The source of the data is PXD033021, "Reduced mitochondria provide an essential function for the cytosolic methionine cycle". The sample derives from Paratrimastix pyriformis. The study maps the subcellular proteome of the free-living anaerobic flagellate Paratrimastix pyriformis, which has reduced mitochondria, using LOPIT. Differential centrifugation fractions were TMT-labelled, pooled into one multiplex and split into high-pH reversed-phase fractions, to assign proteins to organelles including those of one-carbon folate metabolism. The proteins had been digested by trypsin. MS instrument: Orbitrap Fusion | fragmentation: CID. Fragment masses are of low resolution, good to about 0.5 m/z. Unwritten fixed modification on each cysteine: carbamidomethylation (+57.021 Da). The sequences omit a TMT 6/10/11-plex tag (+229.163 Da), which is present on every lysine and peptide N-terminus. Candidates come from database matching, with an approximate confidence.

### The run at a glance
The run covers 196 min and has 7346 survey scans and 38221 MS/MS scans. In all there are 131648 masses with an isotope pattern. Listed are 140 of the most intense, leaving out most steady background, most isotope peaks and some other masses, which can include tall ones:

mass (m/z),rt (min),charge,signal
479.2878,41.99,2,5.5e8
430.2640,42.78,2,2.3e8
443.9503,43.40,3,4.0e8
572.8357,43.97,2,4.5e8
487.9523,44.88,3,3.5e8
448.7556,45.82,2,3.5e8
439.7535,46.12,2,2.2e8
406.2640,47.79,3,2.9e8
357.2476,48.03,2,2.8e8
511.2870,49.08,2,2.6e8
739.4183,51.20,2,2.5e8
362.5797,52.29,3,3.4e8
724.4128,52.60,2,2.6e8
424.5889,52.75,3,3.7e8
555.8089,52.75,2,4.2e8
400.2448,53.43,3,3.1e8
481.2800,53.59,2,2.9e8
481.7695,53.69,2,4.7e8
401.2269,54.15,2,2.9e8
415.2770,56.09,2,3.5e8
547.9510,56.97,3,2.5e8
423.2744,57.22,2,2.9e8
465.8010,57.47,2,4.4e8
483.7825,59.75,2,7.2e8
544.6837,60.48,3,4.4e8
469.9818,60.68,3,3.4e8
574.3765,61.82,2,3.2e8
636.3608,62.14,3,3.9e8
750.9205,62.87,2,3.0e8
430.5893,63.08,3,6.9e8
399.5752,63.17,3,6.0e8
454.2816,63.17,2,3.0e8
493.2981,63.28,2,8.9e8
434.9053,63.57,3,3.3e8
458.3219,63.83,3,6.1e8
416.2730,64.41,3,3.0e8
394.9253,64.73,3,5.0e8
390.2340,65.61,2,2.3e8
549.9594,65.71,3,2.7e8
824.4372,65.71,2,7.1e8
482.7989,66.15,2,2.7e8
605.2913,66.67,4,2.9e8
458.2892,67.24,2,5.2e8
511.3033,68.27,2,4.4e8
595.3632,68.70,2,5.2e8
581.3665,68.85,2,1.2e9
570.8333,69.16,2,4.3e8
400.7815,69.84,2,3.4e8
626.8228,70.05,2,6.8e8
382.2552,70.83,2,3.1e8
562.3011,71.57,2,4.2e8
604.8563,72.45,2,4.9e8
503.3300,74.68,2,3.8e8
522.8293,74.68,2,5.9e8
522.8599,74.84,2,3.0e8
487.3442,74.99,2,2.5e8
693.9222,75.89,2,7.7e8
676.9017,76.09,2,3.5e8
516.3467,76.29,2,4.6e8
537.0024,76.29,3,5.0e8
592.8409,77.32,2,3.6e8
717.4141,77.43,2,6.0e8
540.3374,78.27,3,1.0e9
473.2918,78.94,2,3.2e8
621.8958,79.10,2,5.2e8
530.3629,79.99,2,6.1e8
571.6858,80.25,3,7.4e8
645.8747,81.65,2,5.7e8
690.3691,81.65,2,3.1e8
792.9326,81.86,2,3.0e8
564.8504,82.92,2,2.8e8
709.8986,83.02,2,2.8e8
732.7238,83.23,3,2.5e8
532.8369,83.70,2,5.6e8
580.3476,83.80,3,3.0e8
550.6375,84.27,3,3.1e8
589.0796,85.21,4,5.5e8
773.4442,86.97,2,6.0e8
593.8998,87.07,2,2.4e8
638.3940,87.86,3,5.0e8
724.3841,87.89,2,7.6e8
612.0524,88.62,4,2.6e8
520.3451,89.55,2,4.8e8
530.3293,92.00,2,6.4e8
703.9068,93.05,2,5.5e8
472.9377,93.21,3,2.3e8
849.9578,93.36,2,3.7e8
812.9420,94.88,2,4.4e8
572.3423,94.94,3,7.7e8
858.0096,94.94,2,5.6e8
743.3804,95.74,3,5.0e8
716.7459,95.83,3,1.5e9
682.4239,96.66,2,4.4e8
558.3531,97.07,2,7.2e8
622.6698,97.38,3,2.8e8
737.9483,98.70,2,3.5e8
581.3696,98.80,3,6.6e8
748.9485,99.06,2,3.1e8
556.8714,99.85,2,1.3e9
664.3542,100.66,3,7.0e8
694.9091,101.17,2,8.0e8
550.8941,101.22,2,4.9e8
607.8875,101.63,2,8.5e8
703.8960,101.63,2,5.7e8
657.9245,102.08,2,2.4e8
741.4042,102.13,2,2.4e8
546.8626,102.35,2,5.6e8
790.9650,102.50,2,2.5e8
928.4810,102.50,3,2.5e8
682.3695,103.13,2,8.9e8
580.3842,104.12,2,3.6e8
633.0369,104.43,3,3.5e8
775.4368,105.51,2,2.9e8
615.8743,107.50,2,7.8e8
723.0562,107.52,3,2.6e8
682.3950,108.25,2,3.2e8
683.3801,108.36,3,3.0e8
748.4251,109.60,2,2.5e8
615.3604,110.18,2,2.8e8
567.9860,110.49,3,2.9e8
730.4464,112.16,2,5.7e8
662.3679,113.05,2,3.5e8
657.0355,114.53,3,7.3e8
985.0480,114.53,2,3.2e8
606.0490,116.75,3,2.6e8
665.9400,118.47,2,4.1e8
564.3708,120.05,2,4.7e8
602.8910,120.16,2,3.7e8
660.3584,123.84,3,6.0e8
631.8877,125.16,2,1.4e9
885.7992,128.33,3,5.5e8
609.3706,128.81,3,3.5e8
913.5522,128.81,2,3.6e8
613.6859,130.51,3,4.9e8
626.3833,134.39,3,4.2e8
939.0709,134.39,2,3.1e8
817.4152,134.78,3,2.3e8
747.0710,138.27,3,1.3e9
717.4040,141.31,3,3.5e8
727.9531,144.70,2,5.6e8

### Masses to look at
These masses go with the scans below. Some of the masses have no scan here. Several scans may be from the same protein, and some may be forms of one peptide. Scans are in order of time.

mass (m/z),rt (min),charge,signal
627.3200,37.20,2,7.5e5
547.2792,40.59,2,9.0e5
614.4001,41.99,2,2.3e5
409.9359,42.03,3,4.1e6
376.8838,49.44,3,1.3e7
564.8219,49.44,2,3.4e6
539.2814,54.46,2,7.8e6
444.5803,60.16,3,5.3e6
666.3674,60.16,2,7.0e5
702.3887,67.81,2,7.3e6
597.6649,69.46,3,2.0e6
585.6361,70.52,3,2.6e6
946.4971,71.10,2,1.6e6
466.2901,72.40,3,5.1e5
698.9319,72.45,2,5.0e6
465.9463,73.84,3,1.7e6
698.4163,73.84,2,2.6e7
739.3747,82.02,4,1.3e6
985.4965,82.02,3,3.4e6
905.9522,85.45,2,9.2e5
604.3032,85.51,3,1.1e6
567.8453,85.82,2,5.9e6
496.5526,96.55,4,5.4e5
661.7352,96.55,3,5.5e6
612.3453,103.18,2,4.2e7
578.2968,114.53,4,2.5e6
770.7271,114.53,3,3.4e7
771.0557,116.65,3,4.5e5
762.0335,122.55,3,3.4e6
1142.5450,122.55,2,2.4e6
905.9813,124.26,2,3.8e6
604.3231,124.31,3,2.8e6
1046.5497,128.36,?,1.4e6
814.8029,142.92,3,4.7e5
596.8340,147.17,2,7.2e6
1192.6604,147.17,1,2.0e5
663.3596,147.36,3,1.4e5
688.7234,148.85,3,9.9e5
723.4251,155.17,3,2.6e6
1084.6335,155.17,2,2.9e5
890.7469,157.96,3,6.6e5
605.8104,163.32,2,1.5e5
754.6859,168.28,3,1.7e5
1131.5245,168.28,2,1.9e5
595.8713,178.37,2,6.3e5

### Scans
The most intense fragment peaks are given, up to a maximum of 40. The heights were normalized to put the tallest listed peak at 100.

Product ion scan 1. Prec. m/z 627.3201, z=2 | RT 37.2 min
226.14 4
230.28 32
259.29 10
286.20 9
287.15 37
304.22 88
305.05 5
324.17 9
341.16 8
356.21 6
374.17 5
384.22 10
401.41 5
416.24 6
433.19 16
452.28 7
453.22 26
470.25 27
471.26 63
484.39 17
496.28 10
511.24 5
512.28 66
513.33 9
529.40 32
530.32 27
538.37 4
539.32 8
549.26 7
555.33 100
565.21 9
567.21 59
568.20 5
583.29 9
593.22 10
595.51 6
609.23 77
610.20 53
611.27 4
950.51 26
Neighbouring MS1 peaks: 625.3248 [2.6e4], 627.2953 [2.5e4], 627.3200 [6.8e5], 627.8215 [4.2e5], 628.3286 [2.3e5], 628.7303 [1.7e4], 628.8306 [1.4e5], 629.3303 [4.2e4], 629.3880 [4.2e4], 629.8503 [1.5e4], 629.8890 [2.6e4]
Potential peptides:
#1 GPQDPPEER - 0.99
Fragment annotation: 259.29 = a1; 286.20 = y2-18; 287.15 = b1; 304.22 = y2; 356.21 = a2; 384.22 = b2; 416.24 = y3-17; 433.19 = y3; 484.39 = a3 or y8(2+); 512.28 = b3; 513.33 = b3 iso1; 950.51 = b7

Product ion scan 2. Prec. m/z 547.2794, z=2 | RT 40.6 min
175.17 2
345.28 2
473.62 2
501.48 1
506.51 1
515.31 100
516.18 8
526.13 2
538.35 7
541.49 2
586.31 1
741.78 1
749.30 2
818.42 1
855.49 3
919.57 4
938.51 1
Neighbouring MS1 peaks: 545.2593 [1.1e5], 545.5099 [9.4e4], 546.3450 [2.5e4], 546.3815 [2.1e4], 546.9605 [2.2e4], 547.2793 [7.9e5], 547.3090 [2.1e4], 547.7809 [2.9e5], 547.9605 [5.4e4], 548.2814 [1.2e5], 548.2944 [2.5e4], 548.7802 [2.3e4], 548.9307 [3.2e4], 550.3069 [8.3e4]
Potential peptides:
#1 DQLM[+15.9949]ADR - 0.90
Fragment annotation: 175.17 = y1; 345.28 = b1; 538.35 = prec-18(2+); 919.57 = b6

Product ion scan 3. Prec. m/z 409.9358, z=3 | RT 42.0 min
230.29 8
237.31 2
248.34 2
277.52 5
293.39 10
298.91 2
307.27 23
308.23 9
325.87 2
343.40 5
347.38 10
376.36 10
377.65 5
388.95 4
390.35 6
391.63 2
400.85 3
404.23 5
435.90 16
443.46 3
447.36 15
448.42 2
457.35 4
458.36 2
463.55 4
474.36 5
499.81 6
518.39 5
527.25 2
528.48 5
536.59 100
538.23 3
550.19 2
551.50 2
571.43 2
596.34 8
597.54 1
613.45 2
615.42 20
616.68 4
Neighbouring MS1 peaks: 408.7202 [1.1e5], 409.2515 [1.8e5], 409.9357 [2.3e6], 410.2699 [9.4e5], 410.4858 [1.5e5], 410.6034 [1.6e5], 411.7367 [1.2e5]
Potential peptides:
#1 LNRPAAK - 0.99
Fragment annotation: 307.27 = b3(2+); 343.40 = b1; 376.36 = y1; 443.46 = y6(2+); 447.36 = y2; 448.42 = y2 iso1; 457.35 = b2; 458.36 = b2 iso1; 518.39 = y3; 615.42 = y4

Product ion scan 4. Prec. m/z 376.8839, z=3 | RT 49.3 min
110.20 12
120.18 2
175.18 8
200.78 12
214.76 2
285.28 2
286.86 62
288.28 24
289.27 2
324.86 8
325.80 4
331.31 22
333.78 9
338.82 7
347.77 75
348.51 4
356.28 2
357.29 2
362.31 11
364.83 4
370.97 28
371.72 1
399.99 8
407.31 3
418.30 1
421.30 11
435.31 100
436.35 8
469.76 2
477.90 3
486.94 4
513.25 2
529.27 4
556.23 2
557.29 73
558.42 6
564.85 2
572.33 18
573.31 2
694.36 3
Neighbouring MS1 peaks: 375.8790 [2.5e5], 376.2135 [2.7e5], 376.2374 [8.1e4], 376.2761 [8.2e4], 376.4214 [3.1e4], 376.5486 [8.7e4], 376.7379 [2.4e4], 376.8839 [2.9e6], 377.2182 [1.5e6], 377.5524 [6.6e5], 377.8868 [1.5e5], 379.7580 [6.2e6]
Potential peptides:
#1 TPEHFIR - 0.99
Fragment annotation: 110.20 = Imm-H; 120.18 = Imm-F; 175.18 = y1; 286.86 = y4(2+); 288.28 = y2; 331.31 = b1; 338.82 = b4-18(2+); 347.77 = b4(2+); 370.97 = prec-18(3+); 399.99 = y6(2+); 421.30 = b5(2+); 435.31 = y3; 436.35 = y3 iso1; 477.90 = b6(2+); 529.27 = a3; 557.29 = b3; 558.42 = b3 iso1; 572.33 = y4; 573.31 = y4 iso1; 694.36 = b4

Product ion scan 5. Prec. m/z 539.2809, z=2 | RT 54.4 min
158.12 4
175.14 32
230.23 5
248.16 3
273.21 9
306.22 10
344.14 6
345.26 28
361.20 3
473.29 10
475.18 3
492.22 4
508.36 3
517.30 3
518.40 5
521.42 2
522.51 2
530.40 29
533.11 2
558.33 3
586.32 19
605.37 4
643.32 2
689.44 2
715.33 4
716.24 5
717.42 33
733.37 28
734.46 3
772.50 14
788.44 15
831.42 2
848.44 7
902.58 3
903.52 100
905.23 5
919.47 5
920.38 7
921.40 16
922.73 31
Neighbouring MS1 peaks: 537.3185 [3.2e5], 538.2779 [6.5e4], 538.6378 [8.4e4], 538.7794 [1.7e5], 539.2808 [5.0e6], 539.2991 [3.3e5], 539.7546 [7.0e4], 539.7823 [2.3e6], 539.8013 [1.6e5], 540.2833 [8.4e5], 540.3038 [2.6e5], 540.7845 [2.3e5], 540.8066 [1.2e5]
Relative to scan 2, this peptide measures about 16.00 Da lighter. Recurring here: scan 2's b1 and y1. Shifted by that mass: scan 2's b6 to 903.52.
Potential peptides:
#1 DQLMADR - 0.99
Fragment annotation: 158.12 = y1-17; 175.14 = y1; 273.21 = y2-17; 344.14 = y3-17; 345.26 = b1; 361.20 = y3; 473.29 = b2; 475.18 = y4-17; 492.22 = y4; 530.40 = prec-18(2+); 558.33 = a3; 586.32 = b3; 605.37 = y5; 689.44 = a4; 715.33 = y6-18; 717.42 = b4; 733.37 = y6; 734.46 = y6 iso1; 788.44 = b5; 903.52 = b6

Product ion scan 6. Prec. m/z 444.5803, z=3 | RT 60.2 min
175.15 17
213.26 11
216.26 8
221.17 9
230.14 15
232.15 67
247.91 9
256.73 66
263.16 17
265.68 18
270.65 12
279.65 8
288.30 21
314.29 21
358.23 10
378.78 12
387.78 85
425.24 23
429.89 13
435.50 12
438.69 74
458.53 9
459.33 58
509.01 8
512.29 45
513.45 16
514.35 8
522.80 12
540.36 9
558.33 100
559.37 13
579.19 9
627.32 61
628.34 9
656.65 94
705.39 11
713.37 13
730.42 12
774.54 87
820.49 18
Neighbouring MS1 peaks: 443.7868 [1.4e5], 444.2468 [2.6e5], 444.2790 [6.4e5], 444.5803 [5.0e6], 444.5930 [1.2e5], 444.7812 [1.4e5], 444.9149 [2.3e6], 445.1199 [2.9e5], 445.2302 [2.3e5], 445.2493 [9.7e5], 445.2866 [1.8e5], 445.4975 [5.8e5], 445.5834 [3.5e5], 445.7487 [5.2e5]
Potential peptides:
#1 QTVFDSHLR - 0.99
Fragment annotation: 175.15 = y1; 213.26 = y3(2+); 256.73 = y4(2+); 279.65 = b3(2+); 288.30 = y2; 314.29 = y5(2+); 358.23 = b1; 378.78 = y6-18(2+); 387.78 = y6(2+); 425.24 = y3; 438.69 = prec-18(3+); 459.33 = b2; 512.29 = y4; 513.45 = y4 iso1; 522.80 = b7(2+); 540.36 = b3-18; 558.33 = b3; 559.37 = b3 iso1; 627.32 = y5; 628.34 = y5 iso1; 705.39 = b4; 774.54 = y6; 820.49 = b5

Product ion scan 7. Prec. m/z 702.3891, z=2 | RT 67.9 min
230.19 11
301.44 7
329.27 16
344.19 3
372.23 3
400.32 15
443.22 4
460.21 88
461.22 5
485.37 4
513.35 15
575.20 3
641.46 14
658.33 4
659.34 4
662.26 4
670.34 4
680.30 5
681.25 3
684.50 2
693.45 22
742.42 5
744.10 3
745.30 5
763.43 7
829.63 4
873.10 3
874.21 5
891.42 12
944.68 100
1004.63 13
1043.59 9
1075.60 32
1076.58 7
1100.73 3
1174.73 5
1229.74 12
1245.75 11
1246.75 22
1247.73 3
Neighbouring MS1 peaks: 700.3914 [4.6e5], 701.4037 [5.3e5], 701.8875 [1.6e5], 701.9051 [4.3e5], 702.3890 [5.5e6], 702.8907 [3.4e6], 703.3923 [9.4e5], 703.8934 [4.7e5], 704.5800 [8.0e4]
Potential peptides:
#1 VAIQTSDVGER - 0.99
Fragment annotation: 329.27 = b1; 344.19 = y3-17; 372.23 = a2; 400.32 = b2; 443.22 = y4-17; 460.21 = y4; 461.22 = y4 iso1; 485.37 = a3; 513.35 = b3; 575.20 = y5; 641.46 = b4; 662.26 = y6; 693.45 = prec-18(2+); 742.42 = b5; 745.30 = y7-18; 763.43 = y7; 829.63 = b6; 891.42 = y8; 944.68 = b7; 1004.63 = y9; 1043.59 = b8; 1075.60 = y10; 1076.58 = y10 iso1; 1100.73 = b9; 1229.74 = b10

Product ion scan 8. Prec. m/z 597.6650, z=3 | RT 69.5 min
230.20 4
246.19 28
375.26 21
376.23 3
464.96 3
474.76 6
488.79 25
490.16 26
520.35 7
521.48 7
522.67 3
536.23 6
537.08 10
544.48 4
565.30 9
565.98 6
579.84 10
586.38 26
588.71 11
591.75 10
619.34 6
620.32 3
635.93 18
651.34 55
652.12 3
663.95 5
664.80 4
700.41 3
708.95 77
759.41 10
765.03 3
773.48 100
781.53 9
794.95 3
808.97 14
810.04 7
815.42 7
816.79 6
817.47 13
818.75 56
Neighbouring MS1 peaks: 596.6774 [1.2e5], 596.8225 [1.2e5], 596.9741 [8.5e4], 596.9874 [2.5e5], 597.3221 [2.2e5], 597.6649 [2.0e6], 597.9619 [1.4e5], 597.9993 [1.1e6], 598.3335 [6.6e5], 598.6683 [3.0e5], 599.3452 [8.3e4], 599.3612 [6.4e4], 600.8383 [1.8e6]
Potential peptides:
#1 GAFNKPLDDEAR - 0.99
Fragment annotation: 246.19 = y2; 375.26 = y3; 376.23 = y3 iso1; 488.79 = b5(2+); 490.16 = y4; 591.75 = prec-18(3+); 619.34 = b4; 651.34 = b8(2+); 708.95 = b9(2+); 773.48 = b10(2+); 808.97 = b11(2+); 815.42 = y7

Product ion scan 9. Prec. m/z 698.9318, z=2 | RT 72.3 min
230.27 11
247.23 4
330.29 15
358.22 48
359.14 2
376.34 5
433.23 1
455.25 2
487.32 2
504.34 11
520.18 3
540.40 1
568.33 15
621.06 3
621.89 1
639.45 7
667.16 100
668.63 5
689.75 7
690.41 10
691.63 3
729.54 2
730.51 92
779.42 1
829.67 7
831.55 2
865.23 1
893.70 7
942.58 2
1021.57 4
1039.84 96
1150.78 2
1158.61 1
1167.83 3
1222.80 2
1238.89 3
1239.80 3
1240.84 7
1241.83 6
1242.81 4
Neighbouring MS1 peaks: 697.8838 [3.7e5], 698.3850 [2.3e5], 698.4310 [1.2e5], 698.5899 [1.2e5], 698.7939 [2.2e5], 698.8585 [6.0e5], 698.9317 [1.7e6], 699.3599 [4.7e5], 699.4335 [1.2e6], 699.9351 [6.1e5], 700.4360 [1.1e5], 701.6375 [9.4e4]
Potential peptides:
#1 QPLVPEQK - 0.99
Fragment annotation: 330.29 = a1; 358.22 = b1; 359.14 = b1 iso1; 376.34 = y1; 504.34 = y2; 540.40 = a3; 568.33 = b3; 639.45 = a4; 667.16 = b4; 730.51 = y4; 829.67 = y5; 893.70 = b6; 1039.84 = y7

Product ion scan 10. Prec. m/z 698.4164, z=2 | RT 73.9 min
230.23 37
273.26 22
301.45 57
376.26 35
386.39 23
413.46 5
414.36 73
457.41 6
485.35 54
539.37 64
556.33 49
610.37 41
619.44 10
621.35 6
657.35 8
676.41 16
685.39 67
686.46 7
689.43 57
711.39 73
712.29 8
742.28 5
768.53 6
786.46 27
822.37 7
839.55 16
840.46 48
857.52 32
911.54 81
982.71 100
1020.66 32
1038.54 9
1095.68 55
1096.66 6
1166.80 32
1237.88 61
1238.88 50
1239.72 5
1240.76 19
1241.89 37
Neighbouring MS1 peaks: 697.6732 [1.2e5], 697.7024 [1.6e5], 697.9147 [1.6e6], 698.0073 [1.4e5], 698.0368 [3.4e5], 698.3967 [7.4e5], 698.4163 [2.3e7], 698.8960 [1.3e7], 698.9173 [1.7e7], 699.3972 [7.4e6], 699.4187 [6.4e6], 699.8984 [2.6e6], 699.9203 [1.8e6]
Potential peptides:
#1 AIAAETAYK - 0.99
Fragment annotation: 273.26 = a1; 376.26 = y1; 386.39 = a2; 414.36 = b2; 457.41 = a3; 485.35 = b3; 539.37 = y2; 556.33 = b4; 610.37 = y3; 657.35 = a5; 685.39 = b5; 686.46 = b5 iso1; 689.43 = prec-18(2+); 711.39 = y4; 712.29 = y4 iso1; 768.53 = b6-18; 786.46 = b6; 822.37 = y5-18; 839.55 = b7-18; 840.46 = y5; 857.52 = b7; 911.54 = y6; 982.71 = y7; 1020.66 = b8; 1095.68 = y8; 1096.66 = y8 iso1

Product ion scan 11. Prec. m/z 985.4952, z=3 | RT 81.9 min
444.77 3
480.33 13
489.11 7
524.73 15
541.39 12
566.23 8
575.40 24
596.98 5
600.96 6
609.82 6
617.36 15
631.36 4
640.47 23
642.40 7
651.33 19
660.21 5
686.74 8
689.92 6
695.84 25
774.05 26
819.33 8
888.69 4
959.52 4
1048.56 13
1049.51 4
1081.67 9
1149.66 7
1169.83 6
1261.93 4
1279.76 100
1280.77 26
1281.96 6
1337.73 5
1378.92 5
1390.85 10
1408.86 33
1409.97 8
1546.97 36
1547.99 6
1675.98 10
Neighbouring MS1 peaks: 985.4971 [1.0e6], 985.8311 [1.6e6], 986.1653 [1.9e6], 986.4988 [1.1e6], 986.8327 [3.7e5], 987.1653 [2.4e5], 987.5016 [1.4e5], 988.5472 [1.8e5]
Potential peptides:
#1 TQGTSDSAATSTAPAVPTPETHPLTMR - 0.90
Fragment annotation: 541.39 = y9(2+); 575.40 = b10(2+); 617.36 = y5 or b4; 640.47 = y11(2+); 660.21 = y19(3+); 689.92 = y12(2+); 695.84 = b13-18(2+); 774.05 = y14(2+); 819.33 = b6; 888.69 = b7-18; 959.52 = b8-18; 1048.56 = b9; 1049.51 = b9 iso1; 1081.67 = y9; 1149.66 = b10; 1261.93 = y11-18; 1279.76 = y11; 1280.77 = y11 iso1; 1337.73 = b12; 1378.92 = y12; 1390.85 = b26(2+) or b13-18; 1408.86 = b13; 1409.97 = b13 iso1; 1546.97 = y14; 1547.99 = y14 iso1; 1675.98 = b16

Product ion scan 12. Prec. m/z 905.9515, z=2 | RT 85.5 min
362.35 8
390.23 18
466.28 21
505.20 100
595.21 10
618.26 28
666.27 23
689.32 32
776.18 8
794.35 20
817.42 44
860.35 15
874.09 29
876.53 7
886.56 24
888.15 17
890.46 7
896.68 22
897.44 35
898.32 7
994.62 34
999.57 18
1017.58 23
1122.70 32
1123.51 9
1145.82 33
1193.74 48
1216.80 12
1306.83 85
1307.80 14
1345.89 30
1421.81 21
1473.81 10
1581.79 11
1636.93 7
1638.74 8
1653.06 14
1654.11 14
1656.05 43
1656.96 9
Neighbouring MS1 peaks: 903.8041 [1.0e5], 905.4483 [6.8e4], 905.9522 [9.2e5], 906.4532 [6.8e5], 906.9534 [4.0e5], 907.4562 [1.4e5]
Potential peptides:
#1 CDLAQSIQAEQYR - 0.99
Fragment annotation: 362.35 = a1; 390.23 = b1; 466.28 = y3; 505.20 = b2; 595.21 = y4; 618.26 = b3; 666.27 = y5; 689.32 = b4; 776.18 = y6-18; 794.35 = y6; 817.42 = b5; 876.53 = a6; 886.56 = b6-18; 890.46 = y7-17; 994.62 = y8; 999.57 = b7-18; 1017.58 = b7; 1122.70 = y9; 1123.51 = y9 iso1; 1145.82 = b8; 1193.74 = y10; 1216.80 = b9; 1306.83 = y11; 1307.80 = y11 iso1; 1345.89 = b10; 1421.81 = y12; 1473.81 = b11; 1636.93 = b12

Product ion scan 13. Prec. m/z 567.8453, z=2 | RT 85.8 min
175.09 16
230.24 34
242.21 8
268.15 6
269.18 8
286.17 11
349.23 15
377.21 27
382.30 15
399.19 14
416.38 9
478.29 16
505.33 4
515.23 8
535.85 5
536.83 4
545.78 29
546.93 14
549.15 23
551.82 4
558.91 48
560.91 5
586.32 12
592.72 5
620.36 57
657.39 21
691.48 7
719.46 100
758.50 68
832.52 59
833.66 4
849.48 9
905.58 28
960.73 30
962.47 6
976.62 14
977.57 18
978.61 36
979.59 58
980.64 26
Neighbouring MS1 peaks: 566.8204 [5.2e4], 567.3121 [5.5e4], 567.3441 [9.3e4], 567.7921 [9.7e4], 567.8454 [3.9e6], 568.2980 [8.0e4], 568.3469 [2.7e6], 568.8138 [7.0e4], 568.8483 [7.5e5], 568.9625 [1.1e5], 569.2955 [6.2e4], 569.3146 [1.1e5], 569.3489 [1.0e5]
Potential peptides:
#1 FTAAVLQR - 0.99
Fragment annotation: 175.09 = y1; 286.17 = y2-17; 349.23 = a1; 377.21 = b1; 399.19 = y3-17; 416.38 = y3; 478.29 = b2; 515.23 = y4; 558.91 = prec-18(2+); 586.32 = y5; 620.36 = b4; 657.39 = y6; 691.48 = a5; 719.46 = b5; 758.50 = y7; 832.52 = b6; 833.66 = b6 iso1; 960.73 = b7

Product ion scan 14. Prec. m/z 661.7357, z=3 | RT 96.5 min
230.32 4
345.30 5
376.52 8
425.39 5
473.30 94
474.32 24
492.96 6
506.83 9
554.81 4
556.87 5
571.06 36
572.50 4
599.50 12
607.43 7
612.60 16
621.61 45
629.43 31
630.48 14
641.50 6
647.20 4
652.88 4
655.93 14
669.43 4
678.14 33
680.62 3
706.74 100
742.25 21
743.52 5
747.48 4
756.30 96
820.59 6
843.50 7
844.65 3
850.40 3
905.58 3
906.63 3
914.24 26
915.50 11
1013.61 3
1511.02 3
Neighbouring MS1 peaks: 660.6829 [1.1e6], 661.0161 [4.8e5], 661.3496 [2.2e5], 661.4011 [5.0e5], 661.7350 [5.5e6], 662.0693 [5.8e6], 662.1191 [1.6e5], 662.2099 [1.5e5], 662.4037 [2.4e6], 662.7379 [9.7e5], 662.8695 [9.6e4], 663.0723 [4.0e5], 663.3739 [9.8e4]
Potential peptides:
#1 DKFYQTLGVPK - 0.99
Fragment annotation: 345.30 = b1; 376.52 = y1; 425.39 = b3(2+); 473.30 = y2; 474.32 = y2 iso1; 506.83 = b4(2+); 571.06 = b5(2+); 572.50 = y3; 612.60 = b6-18(2+); 621.61 = b6(2+); 629.43 = y4; 630.48 = y4 iso1; 641.50 = y9(2+); 655.93 = prec-18(3+); 678.14 = b7(2+); 706.74 = b8(2+); 742.25 = y5; 756.30 = b9(2+); 843.50 = y6; 844.65 = y6 iso1; 1511.02 = b9

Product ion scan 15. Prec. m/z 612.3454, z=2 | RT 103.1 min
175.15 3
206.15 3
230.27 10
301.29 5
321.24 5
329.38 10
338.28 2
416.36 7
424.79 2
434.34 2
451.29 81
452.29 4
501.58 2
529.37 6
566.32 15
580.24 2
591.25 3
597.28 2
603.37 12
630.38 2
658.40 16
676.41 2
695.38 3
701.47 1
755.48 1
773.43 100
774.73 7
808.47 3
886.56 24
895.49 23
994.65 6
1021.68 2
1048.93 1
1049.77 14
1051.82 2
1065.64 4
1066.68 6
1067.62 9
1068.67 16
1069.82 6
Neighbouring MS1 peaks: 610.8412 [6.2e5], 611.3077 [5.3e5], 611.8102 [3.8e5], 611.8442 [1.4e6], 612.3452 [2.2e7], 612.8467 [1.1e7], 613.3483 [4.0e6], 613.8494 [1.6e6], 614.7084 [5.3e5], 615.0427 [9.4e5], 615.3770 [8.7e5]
Potential peptides:
#1 VSLEDLYR - 0.99
Fragment annotation: 175.15 = y1; 301.29 = a1; 321.24 = y2-17; 329.38 = b1; 338.28 = y2; 416.36 = b2; 434.34 = y3-17; 451.29 = y3; 452.29 = y3 iso1; 529.37 = b3; 566.32 = y4; 603.37 = prec-18(2+); 658.40 = b4; 695.38 = y5; 755.48 = b5-18; 773.43 = b5; 808.47 = y6; 886.56 = b6; 895.49 = y7; 1021.68 = a7; 1049.77 = b7

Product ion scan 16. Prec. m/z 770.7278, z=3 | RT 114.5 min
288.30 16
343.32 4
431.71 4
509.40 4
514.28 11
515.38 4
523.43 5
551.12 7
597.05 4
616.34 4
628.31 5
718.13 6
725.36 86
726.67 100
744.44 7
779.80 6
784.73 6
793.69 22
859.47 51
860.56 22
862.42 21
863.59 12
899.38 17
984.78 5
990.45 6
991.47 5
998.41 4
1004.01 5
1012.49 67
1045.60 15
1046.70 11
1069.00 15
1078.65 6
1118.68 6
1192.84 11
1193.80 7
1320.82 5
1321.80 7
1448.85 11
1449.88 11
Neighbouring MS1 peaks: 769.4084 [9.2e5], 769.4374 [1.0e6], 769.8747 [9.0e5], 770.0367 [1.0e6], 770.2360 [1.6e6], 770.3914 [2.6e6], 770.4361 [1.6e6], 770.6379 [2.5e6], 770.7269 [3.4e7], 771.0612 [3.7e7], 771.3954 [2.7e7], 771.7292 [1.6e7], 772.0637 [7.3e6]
Potential peptides:
#1 ICLGADWFQQHPNPEIR - 0.99
Fragment annotation: 288.30 = y2; 343.32 = b1; 431.71 = y7(2+); 514.28 = y4; 515.38 = y4 iso1; 597.05 = b8(2+); 616.34 = b3; 628.31 = y5; 725.36 = y6; 726.67 = y11(2+); 744.44 = b5; 793.69 = b11(2+); 859.47 = b6; 860.56 = b6 iso1; 862.42 = y7; 863.59 = y7 iso1; 899.38 = b13(2+); 984.78 = y16(2+); 990.45 = y8; 1012.49 = b15(2+); 1045.60 = b7; 1046.70 = b7 iso1; 1069.00 = b16(2+); 1118.68 = y9; 1320.82 = b9; 1448.85 = b10; 1449.88 = b10 iso1

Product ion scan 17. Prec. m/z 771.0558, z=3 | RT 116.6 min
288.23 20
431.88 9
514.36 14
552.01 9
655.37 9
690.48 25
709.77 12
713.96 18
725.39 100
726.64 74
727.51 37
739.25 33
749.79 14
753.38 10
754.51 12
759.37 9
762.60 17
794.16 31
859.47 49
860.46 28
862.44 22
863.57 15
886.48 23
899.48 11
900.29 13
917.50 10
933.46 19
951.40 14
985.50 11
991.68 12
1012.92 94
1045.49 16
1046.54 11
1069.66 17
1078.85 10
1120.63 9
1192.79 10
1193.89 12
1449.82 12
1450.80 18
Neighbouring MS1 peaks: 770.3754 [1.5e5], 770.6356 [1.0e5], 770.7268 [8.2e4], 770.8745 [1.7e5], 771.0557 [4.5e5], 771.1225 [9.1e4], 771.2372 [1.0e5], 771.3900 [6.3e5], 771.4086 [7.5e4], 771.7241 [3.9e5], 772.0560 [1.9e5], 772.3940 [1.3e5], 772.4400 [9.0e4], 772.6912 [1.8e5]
Relative to scan 16, this peptide measures about 0.98 Da heavier. Shared peaks include scan 16's b13(2+), b15(2+), y2, y4, y6, y7, y7(2+) and y11(2+).
Potential peptides:
#1 ICLGADWFQQ[+0.9840]HPNPEIR - 0.85
#2 ICLGADWFQ[+0.9840]QHPNPEIR - 0.10
Fragment annotation under the best match: 288.23 = y2; 431.88 = y7(2+); 514.36 = y4; 655.37 = b4-18; 725.39 = y6; 726.64 = y11(2+); 794.16 = b11(2+); 859.47 = b6; 860.46 = b6 iso1; 862.44 = y7; 863.57 = y7 iso1; 899.48 = b13(2+); 1012.92 = b15(2+); 1045.49 = b7; 1046.54 = b7 iso1; 1449.82 = b10

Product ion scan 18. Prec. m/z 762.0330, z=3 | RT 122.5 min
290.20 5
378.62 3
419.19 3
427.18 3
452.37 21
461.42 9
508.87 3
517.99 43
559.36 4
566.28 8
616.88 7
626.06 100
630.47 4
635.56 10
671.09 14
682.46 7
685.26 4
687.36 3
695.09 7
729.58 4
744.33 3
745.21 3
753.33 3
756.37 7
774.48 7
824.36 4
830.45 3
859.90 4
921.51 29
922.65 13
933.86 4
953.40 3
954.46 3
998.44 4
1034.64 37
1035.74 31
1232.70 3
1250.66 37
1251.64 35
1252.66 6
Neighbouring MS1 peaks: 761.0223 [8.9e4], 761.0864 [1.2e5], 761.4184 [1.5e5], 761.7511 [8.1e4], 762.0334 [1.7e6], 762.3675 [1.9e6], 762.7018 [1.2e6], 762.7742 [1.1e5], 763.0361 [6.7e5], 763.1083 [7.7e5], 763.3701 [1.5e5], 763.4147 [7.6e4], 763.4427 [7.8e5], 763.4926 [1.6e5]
Potential peptides:
#1 ESLAGSFIPAEEEEFEDR - 0.99
Fragment annotation: 290.20 = y2; 419.19 = y3; 452.37 = b7-18(2+); 461.42 = b7(2+); 517.99 = b8(2+); 559.36 = b3; 566.28 = y4; 616.88 = y10-18(2+); 626.06 = y10(2+); 630.47 = b4; 682.46 = y11(2+); 687.36 = b5; 774.48 = b6; 824.36 = y6; 859.90 = b14(2+); 921.51 = b7; 922.65 = b7 iso1; 953.40 = y7; 1034.64 = b8; 1035.74 = b8 iso1; 1250.66 = y10; 1251.64 = y10 iso1

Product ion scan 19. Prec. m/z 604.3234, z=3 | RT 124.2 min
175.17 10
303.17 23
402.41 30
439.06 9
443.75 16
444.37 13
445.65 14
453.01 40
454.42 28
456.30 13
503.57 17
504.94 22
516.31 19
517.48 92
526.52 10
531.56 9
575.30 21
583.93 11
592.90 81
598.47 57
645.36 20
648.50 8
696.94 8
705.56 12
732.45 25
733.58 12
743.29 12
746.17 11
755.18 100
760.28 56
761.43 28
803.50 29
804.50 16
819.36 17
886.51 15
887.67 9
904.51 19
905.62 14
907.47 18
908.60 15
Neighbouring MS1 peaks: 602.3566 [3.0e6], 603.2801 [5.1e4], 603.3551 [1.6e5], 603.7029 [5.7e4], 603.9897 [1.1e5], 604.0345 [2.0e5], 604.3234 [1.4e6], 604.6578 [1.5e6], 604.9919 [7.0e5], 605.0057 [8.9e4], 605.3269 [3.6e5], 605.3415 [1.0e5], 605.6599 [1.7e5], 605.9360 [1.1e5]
Potential peptides:
#1 IIFEATFDENVQR - 0.99
Fragment annotation: 175.17 = y1; 303.17 = y2; 402.41 = b5(2+) or y3; 443.75 = b6-18(2+); 453.01 = b6(2+); 454.42 = y7(2+); 456.30 = b2; 504.94 = y8(2+); 516.31 = y4; 517.48 = b7-18(2+); 526.52 = b7(2+); 583.93 = b8(2+); 598.47 = prec-18(3+); 645.36 = y5; 648.50 = b9(2+); 705.56 = b10(2+); 732.45 = b4; 733.58 = b4 iso1; 755.18 = b11(2+); 760.28 = y6; 761.43 = y6 iso1; 803.50 = b5; 804.50 = b5 iso1; 886.51 = b6-18; 887.67 = b6-18 iso1; 904.51 = b6; 905.62 = b6 iso1; 907.47 = y7

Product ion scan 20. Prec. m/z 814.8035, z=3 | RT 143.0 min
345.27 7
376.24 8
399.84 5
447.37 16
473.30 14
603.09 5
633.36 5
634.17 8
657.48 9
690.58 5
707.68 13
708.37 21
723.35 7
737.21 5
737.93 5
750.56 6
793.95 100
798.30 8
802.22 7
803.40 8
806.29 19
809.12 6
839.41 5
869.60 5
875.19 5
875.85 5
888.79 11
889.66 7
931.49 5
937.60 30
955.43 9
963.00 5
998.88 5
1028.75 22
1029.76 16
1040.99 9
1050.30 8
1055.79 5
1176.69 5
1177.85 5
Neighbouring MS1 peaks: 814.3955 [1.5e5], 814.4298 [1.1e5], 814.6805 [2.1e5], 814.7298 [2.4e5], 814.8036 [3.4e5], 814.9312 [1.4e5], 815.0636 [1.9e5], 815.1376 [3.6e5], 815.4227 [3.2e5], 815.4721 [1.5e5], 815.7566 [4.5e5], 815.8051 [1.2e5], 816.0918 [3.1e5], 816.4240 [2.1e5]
Potential peptides:
#1 N[+0.9840]LITVYELHTPEELLAK - 0.90
Fragment annotation: 345.27 = b1; 376.24 = y1; 447.37 = y2; 634.17 = y9(2+); 657.48 = b9(2+); 690.58 = y10(2+); 708.37 = b10(2+); 809.12 = prec-18(3+); 931.49 = y6; 998.88 = b15(2+); 1028.75 = y7; 1029.76 = y7 iso1; 1040.99 = y16-18(2+) or y16-17(2+); 1176.69 = b8

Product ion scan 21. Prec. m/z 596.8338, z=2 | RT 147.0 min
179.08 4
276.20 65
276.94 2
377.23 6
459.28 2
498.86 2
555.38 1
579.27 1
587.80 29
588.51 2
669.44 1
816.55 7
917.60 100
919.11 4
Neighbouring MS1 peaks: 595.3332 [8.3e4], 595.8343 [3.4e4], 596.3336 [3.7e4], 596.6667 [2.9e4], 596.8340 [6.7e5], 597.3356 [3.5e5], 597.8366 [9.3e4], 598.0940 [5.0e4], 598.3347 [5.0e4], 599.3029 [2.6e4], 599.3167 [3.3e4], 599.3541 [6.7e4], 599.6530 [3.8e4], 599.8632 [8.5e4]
Potential peptides:
#1 LVLNFTPC - 0.99
Fragment annotation: 179.08 = y1; 276.20 = y2; 377.23 = y3; 555.38 = b3; 587.80 = prec-18(2+); 669.44 = b4; 816.55 = b5; 917.60 = b6

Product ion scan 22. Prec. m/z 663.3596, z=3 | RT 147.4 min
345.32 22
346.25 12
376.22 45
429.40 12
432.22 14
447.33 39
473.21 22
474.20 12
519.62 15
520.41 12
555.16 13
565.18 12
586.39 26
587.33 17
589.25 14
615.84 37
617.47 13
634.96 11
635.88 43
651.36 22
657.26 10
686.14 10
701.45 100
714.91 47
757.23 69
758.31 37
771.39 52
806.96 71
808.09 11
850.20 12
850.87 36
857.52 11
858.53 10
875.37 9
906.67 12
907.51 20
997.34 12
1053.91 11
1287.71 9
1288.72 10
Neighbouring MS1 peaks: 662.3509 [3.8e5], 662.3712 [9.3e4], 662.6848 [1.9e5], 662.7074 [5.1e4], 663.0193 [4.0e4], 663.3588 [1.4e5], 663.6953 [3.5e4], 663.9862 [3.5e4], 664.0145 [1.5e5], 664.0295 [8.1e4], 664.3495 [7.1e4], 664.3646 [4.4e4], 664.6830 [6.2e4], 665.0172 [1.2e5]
Potential peptides:
#1 DPM[+15.9949]IYMIDFGLAK - 0.75
#2 DPMIYM[+15.9949]IDFGLAK - 0.15
Fragment annotation under the best match: 345.32 = b1; 376.22 = y1; 429.40 = y2-18; 447.33 = y2; 555.16 = b7(2+); 589.25 = b3; 617.47 = y4; 634.96 = y9-18(2+); 714.91 = b10(2+); 771.39 = b11(2+); 806.96 = b12(2+)

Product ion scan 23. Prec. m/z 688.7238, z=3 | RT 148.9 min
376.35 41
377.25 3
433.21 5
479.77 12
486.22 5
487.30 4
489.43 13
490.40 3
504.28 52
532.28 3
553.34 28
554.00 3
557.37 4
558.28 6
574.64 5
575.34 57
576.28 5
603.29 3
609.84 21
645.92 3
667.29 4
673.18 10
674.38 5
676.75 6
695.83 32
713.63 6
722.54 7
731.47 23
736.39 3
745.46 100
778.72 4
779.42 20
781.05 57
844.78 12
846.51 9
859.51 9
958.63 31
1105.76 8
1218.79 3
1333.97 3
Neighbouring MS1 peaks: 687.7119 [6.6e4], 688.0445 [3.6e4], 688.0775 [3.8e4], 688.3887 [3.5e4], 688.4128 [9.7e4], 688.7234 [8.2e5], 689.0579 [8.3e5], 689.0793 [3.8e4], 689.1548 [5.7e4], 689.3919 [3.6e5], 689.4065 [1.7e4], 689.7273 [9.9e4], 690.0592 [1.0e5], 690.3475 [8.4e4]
Potential peptides:
#1 QTDVWVFLDGVAQK - 0.99
Fragment annotation: 376.35 = y1; 377.25 = y1 iso1; 504.28 = y2; 553.34 = b7(2+); 558.28 = y3-17; 575.34 = y3; 576.28 = y3 iso1; 603.29 = y9(2+); 609.84 = b8(2+); 667.29 = b9(2+); 673.18 = b4; 695.83 = b10(2+); 731.47 = y5; 736.39 = b11-18(2+); 745.46 = b11(2+); 781.05 = b12(2+); 846.51 = y6; 859.51 = b5; 958.63 = b6; 1105.76 = b7; 1218.79 = b8

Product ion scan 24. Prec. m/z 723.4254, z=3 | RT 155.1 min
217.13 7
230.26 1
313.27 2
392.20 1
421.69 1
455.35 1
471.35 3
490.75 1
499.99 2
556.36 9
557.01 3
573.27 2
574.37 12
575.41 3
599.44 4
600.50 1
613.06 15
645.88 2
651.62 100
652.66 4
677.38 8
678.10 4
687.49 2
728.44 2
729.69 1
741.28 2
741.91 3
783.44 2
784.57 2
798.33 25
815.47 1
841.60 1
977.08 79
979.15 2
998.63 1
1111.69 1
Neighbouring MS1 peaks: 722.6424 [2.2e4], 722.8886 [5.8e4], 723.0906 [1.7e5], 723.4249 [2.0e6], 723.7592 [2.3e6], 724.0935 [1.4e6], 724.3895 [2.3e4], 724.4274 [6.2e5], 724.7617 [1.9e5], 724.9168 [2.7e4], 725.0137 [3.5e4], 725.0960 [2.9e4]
Potential peptides:
#1 DVEPISQLLEQIKPT - 0.99
Fragment annotation: 217.13 = y2; 556.36 = b8(2+) or y3-18; 573.27 = b3; 574.37 = y3; 575.41 = y3 iso1; 613.06 = b9(2+); 677.38 = b10(2+); 687.49 = y4; 783.44 = b5; 798.33 = b12(2+) or y12(2+); 998.63 = b7; 1111.69 = b8

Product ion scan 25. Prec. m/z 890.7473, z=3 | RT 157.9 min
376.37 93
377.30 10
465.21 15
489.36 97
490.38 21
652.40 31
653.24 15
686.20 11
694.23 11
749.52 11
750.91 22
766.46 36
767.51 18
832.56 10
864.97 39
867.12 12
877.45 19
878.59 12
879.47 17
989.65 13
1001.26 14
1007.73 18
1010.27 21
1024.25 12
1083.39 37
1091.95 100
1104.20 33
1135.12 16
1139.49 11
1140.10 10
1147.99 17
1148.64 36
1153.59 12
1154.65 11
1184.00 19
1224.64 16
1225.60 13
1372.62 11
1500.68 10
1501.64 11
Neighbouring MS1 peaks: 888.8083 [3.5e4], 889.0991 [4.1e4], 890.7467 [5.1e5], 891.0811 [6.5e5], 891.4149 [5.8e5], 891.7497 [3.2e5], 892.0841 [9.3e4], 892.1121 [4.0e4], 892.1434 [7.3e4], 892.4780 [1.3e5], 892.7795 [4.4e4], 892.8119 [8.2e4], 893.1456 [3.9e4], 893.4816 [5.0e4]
Potential peptides: unknown

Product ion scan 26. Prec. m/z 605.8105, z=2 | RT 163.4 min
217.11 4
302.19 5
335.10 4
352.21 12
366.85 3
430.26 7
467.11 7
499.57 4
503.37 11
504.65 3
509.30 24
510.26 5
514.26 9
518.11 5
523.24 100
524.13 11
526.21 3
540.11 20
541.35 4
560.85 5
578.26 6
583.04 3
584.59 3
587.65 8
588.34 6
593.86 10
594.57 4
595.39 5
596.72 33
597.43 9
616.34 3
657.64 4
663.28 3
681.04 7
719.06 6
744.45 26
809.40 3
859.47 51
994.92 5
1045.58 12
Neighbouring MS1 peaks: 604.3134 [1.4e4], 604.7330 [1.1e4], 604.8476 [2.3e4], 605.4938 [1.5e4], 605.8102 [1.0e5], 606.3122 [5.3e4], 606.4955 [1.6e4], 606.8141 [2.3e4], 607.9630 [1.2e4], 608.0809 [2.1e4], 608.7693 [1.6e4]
Relative to scan 16, this peptide measures about 1099.56 Da lighter. Recurring here: that scan's b3, b5, b6 and b7.
Potential peptides:
#1 ICLGADWF - 0.99
Fragment annotation: 352.21 = y2; 467.11 = y3; 503.37 = b2; 588.34 = a3; 595.39 = y5; 596.72 = prec-18(2+); 616.34 = b3; 744.45 = b5; 859.47 = b6; 1045.58 = b7

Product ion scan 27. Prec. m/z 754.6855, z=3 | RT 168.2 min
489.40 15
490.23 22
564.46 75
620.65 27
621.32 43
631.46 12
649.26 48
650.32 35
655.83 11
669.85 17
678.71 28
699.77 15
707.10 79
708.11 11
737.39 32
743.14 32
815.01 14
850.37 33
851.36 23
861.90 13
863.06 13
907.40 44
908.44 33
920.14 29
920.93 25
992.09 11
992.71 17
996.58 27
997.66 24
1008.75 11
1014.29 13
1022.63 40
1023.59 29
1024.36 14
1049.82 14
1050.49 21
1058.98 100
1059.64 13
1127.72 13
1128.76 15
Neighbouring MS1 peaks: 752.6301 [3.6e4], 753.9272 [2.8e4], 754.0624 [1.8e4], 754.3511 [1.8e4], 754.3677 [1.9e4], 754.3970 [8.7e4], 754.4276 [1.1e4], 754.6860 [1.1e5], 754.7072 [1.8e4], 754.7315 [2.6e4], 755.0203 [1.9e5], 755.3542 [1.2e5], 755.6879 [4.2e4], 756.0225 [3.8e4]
Potential peptides:
#1 NASFPSYMLDGPFCDLAQ - 0.90
Fragment annotation: 649.26 = b4; 678.71 = b10(2+); 707.10 = b11(2+); 850.37 = y7; 851.36 = y7 iso1; 907.40 = y8; 996.58 = b7; 1022.63 = y9 or b16(2+); 1058.98 = b17(2+); 1127.72 = b8

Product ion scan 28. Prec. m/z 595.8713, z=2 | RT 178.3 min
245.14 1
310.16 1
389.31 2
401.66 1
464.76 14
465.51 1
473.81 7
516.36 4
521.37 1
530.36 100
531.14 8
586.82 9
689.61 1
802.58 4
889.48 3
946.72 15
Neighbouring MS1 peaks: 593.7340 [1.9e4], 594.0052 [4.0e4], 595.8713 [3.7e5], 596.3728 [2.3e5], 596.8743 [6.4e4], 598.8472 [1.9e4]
Potential peptides:
#1 FLAGALSGIL - 0.90
Fragment annotation: 389.31 = y4; 586.82 = prec-18(2+); 689.61 = b5; 802.58 = b6; 889.48 = b7; 946.72 = b8

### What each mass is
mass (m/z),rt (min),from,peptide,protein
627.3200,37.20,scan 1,GPQDPPEER,DnaJ subfamily A member 2 (A0ABQ8UVP4)
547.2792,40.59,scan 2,DQLM[+15.9949]ADR,Glucosamine-6-phosphate deaminase (A0ABQ8UHG3)
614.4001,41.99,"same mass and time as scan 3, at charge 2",LNRPAAK,RanBD1 domain-containing protein (A0ABQ8UEI1)
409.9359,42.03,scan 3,LNRPAAK,RanBD1 domain-containing protein (A0ABQ8UEI1)
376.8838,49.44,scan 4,TPEHFIR,Glucosamine-6-phosphate deaminase (A0ABQ8UHG3)
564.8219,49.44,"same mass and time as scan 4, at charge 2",TPEHFIR,Glucosamine-6-phosphate deaminase (A0ABQ8UHG3)
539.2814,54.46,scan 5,DQLMADR,Glucosamine-6-phosphate deaminase (A0ABQ8UHG3)
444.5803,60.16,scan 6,QTVFDSHLR,non-specific serine/threonine protein kinase (A0ABQ8UTM3)
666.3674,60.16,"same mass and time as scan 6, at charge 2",QTVFDSHLR,non-specific serine/threonine protein kinase (A0ABQ8UTM3)
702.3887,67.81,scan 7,VAIQTSDVGER,Membrane carrier 1 (B0F463)
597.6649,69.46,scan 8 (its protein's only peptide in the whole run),GAFNKPLDDEAR,U4/U6.U5 tri-snRNP-associated protein 3 (A0ABQ8UAN6) (rests on one peptide)
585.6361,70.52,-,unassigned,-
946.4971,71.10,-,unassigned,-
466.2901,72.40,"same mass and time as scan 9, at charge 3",QPLVPEQK,RanBD1 domain-containing protein (A0ABQ8UEI1)
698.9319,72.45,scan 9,QPLVPEQK,RanBD1 domain-containing protein (A0ABQ8UEI1)
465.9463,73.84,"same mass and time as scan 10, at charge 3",AIAAETAYK,Coiled-coil domain-containing protein 47 (A0ABQ8UEV3)
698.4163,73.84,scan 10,AIAAETAYK,Coiled-coil domain-containing protein 47 (A0ABQ8UEV3)
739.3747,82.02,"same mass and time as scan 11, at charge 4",TQGTSDSAATSTAPAVPTPETHPLTMR,Coiled-coil domain-containing protein 47 (A0ABQ8UEV3)
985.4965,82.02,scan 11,TQGTSDSAATSTAPAVPTPETHPLTMR,Coiled-coil domain-containing protein 47 (A0ABQ8UEV3)
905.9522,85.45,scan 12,CDLAQSIQAEQYR,Glucosamine-6-phosphate deaminase (A0ABQ8UHG3)
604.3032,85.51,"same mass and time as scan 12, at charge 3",CDLAQSIQAEQYR,Glucosamine-6-phosphate deaminase (A0ABQ8UHG3)
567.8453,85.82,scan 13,FTAAVLQR,Glucosamine-6-phosphate deaminase (A0ABQ8UHG3)
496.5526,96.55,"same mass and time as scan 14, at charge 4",DKFYQTLGVPK,DnaJ subfamily A member 2 (A0ABQ8UVP4)
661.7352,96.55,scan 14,DKFYQTLGVPK,DnaJ subfamily A member 2 (A0ABQ8UVP4)
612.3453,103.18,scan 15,VSLEDLYR,DnaJ subfamily A member 2 (A0ABQ8UVP4)
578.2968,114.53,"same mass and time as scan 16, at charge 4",ICLGADWFQQHPNPEIR,Glucosamine-6-phosphate deaminase (A0ABQ8UHG3)
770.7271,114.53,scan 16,ICLGADWFQQHPNPEIR,Glucosamine-6-phosphate deaminase (A0ABQ8UHG3)
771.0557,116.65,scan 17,ICLGADWFQQ[+0.9840]HPNPEIR (site uncertain),Glucosamine-6-phosphate deaminase (A0ABQ8UHG3)
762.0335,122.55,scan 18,ESLAGSFIPAEEEEFEDR,non-specific serine/threonine protein kinase (A0ABQ8UTM3)
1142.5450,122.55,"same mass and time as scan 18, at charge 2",ESLAGSFIPAEEEEFEDR,non-specific serine/threonine protein kinase (A0ABQ8UTM3)
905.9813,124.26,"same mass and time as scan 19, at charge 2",IIFEATFDENVQR,Coiled-coil domain-containing protein 47 (A0ABQ8UEV3)
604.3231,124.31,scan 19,IIFEATFDENVQR,Coiled-coil domain-containing protein 47 (A0ABQ8UEV3)
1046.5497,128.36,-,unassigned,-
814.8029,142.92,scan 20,N[+0.9840]LITVYELHTPEELLAK,Glucosamine-6-phosphate deaminase (A0ABQ8UHG3)
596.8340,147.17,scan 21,LVLNFTPC,Coiled-coil domain-containing protein 47 (A0ABQ8UEV3)
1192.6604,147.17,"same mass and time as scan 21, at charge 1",LVLNFTPC,Coiled-coil domain-containing protein 47 (A0ABQ8UEV3)
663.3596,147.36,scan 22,DPM[+15.9949]IYMIDFGLAK (site uncertain),non-specific serine/threonine protein kinase (A0ABQ8UTM3)
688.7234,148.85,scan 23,QTDVWVFLDGVAQK,Glucosamine-6-phosphate deaminase (A0ABQ8UHG3)
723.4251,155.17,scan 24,DVEPISQLLEQIKPT,Glucosamine-6-phosphate deaminase (A0ABQ8UHG3)
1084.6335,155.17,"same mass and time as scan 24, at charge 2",DVEPISQLLEQIKPT,Glucosamine-6-phosphate deaminase (A0ABQ8UHG3)
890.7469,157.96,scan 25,unassigned,-
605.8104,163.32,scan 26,ICLGADWF,Glucosamine-6-phosphate deaminase (A0ABQ8UHG3)
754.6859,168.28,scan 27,NASFPSYMLDGPFCDLAQ,Glucosamine-6-phosphate deaminase (A0ABQ8UHG3)
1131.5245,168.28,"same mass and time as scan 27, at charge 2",NASFPSYMLDGPFCDLAQ,Glucosamine-6-phosphate deaminase (A0ABQ8UHG3)
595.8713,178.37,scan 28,FLAGALSGIL,Membrane carrier 1 (B0F463)

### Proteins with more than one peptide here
- Scans 1, 14 and 15: 3 peptides of DnaJ subfamily A member 2 (PAPYR_431, A0ABQ8UVP4). These scans cover residues 4-23 and 130-137 of its 416 residues.
- Scans 2, 4, 5, 12, 13, 16, 17, 20, 23, 24, 26 and 27: 10 peptides of Glucosamine-6-phosphate deaminase (PAPYR_5649, A0ABQ8UHG3). These scans cover residues 62-68, 374-388, 534-547, 563-579, 648-662, 747-772 and 776-792 of its 822 residues.
- Scans 3 and 9: 2 peptides of RanBD1 domain-containing protein (PAPYR_7773, A0ABQ8UEI1). These scans cover residues 305-312 and 352-358 of its 474 residues.
- Scans 6, 18 and 22: 3 peptides of non-specific serine/threonine protein kinase (PAPYR_1119, A0ABQ8UTM3). These scans cover residues 175-187, 891-899 and 1075-1092 of its 1114 residues.
- Scans 7 and 28: 2 peptides of Membrane carrier 1 (PAPYR_10343, B0F463). These scans cover residues 30-40 and 96-105 of its 282 residues.
- Scans 10, 11, 19 and 21: 4 peptides of Coiled-coil domain-containing protein 47 (PAPYR_8039, A0ABQ8UEV3). These scans cover residues 145-157, 239-273 and 377-385 of its 444 residues.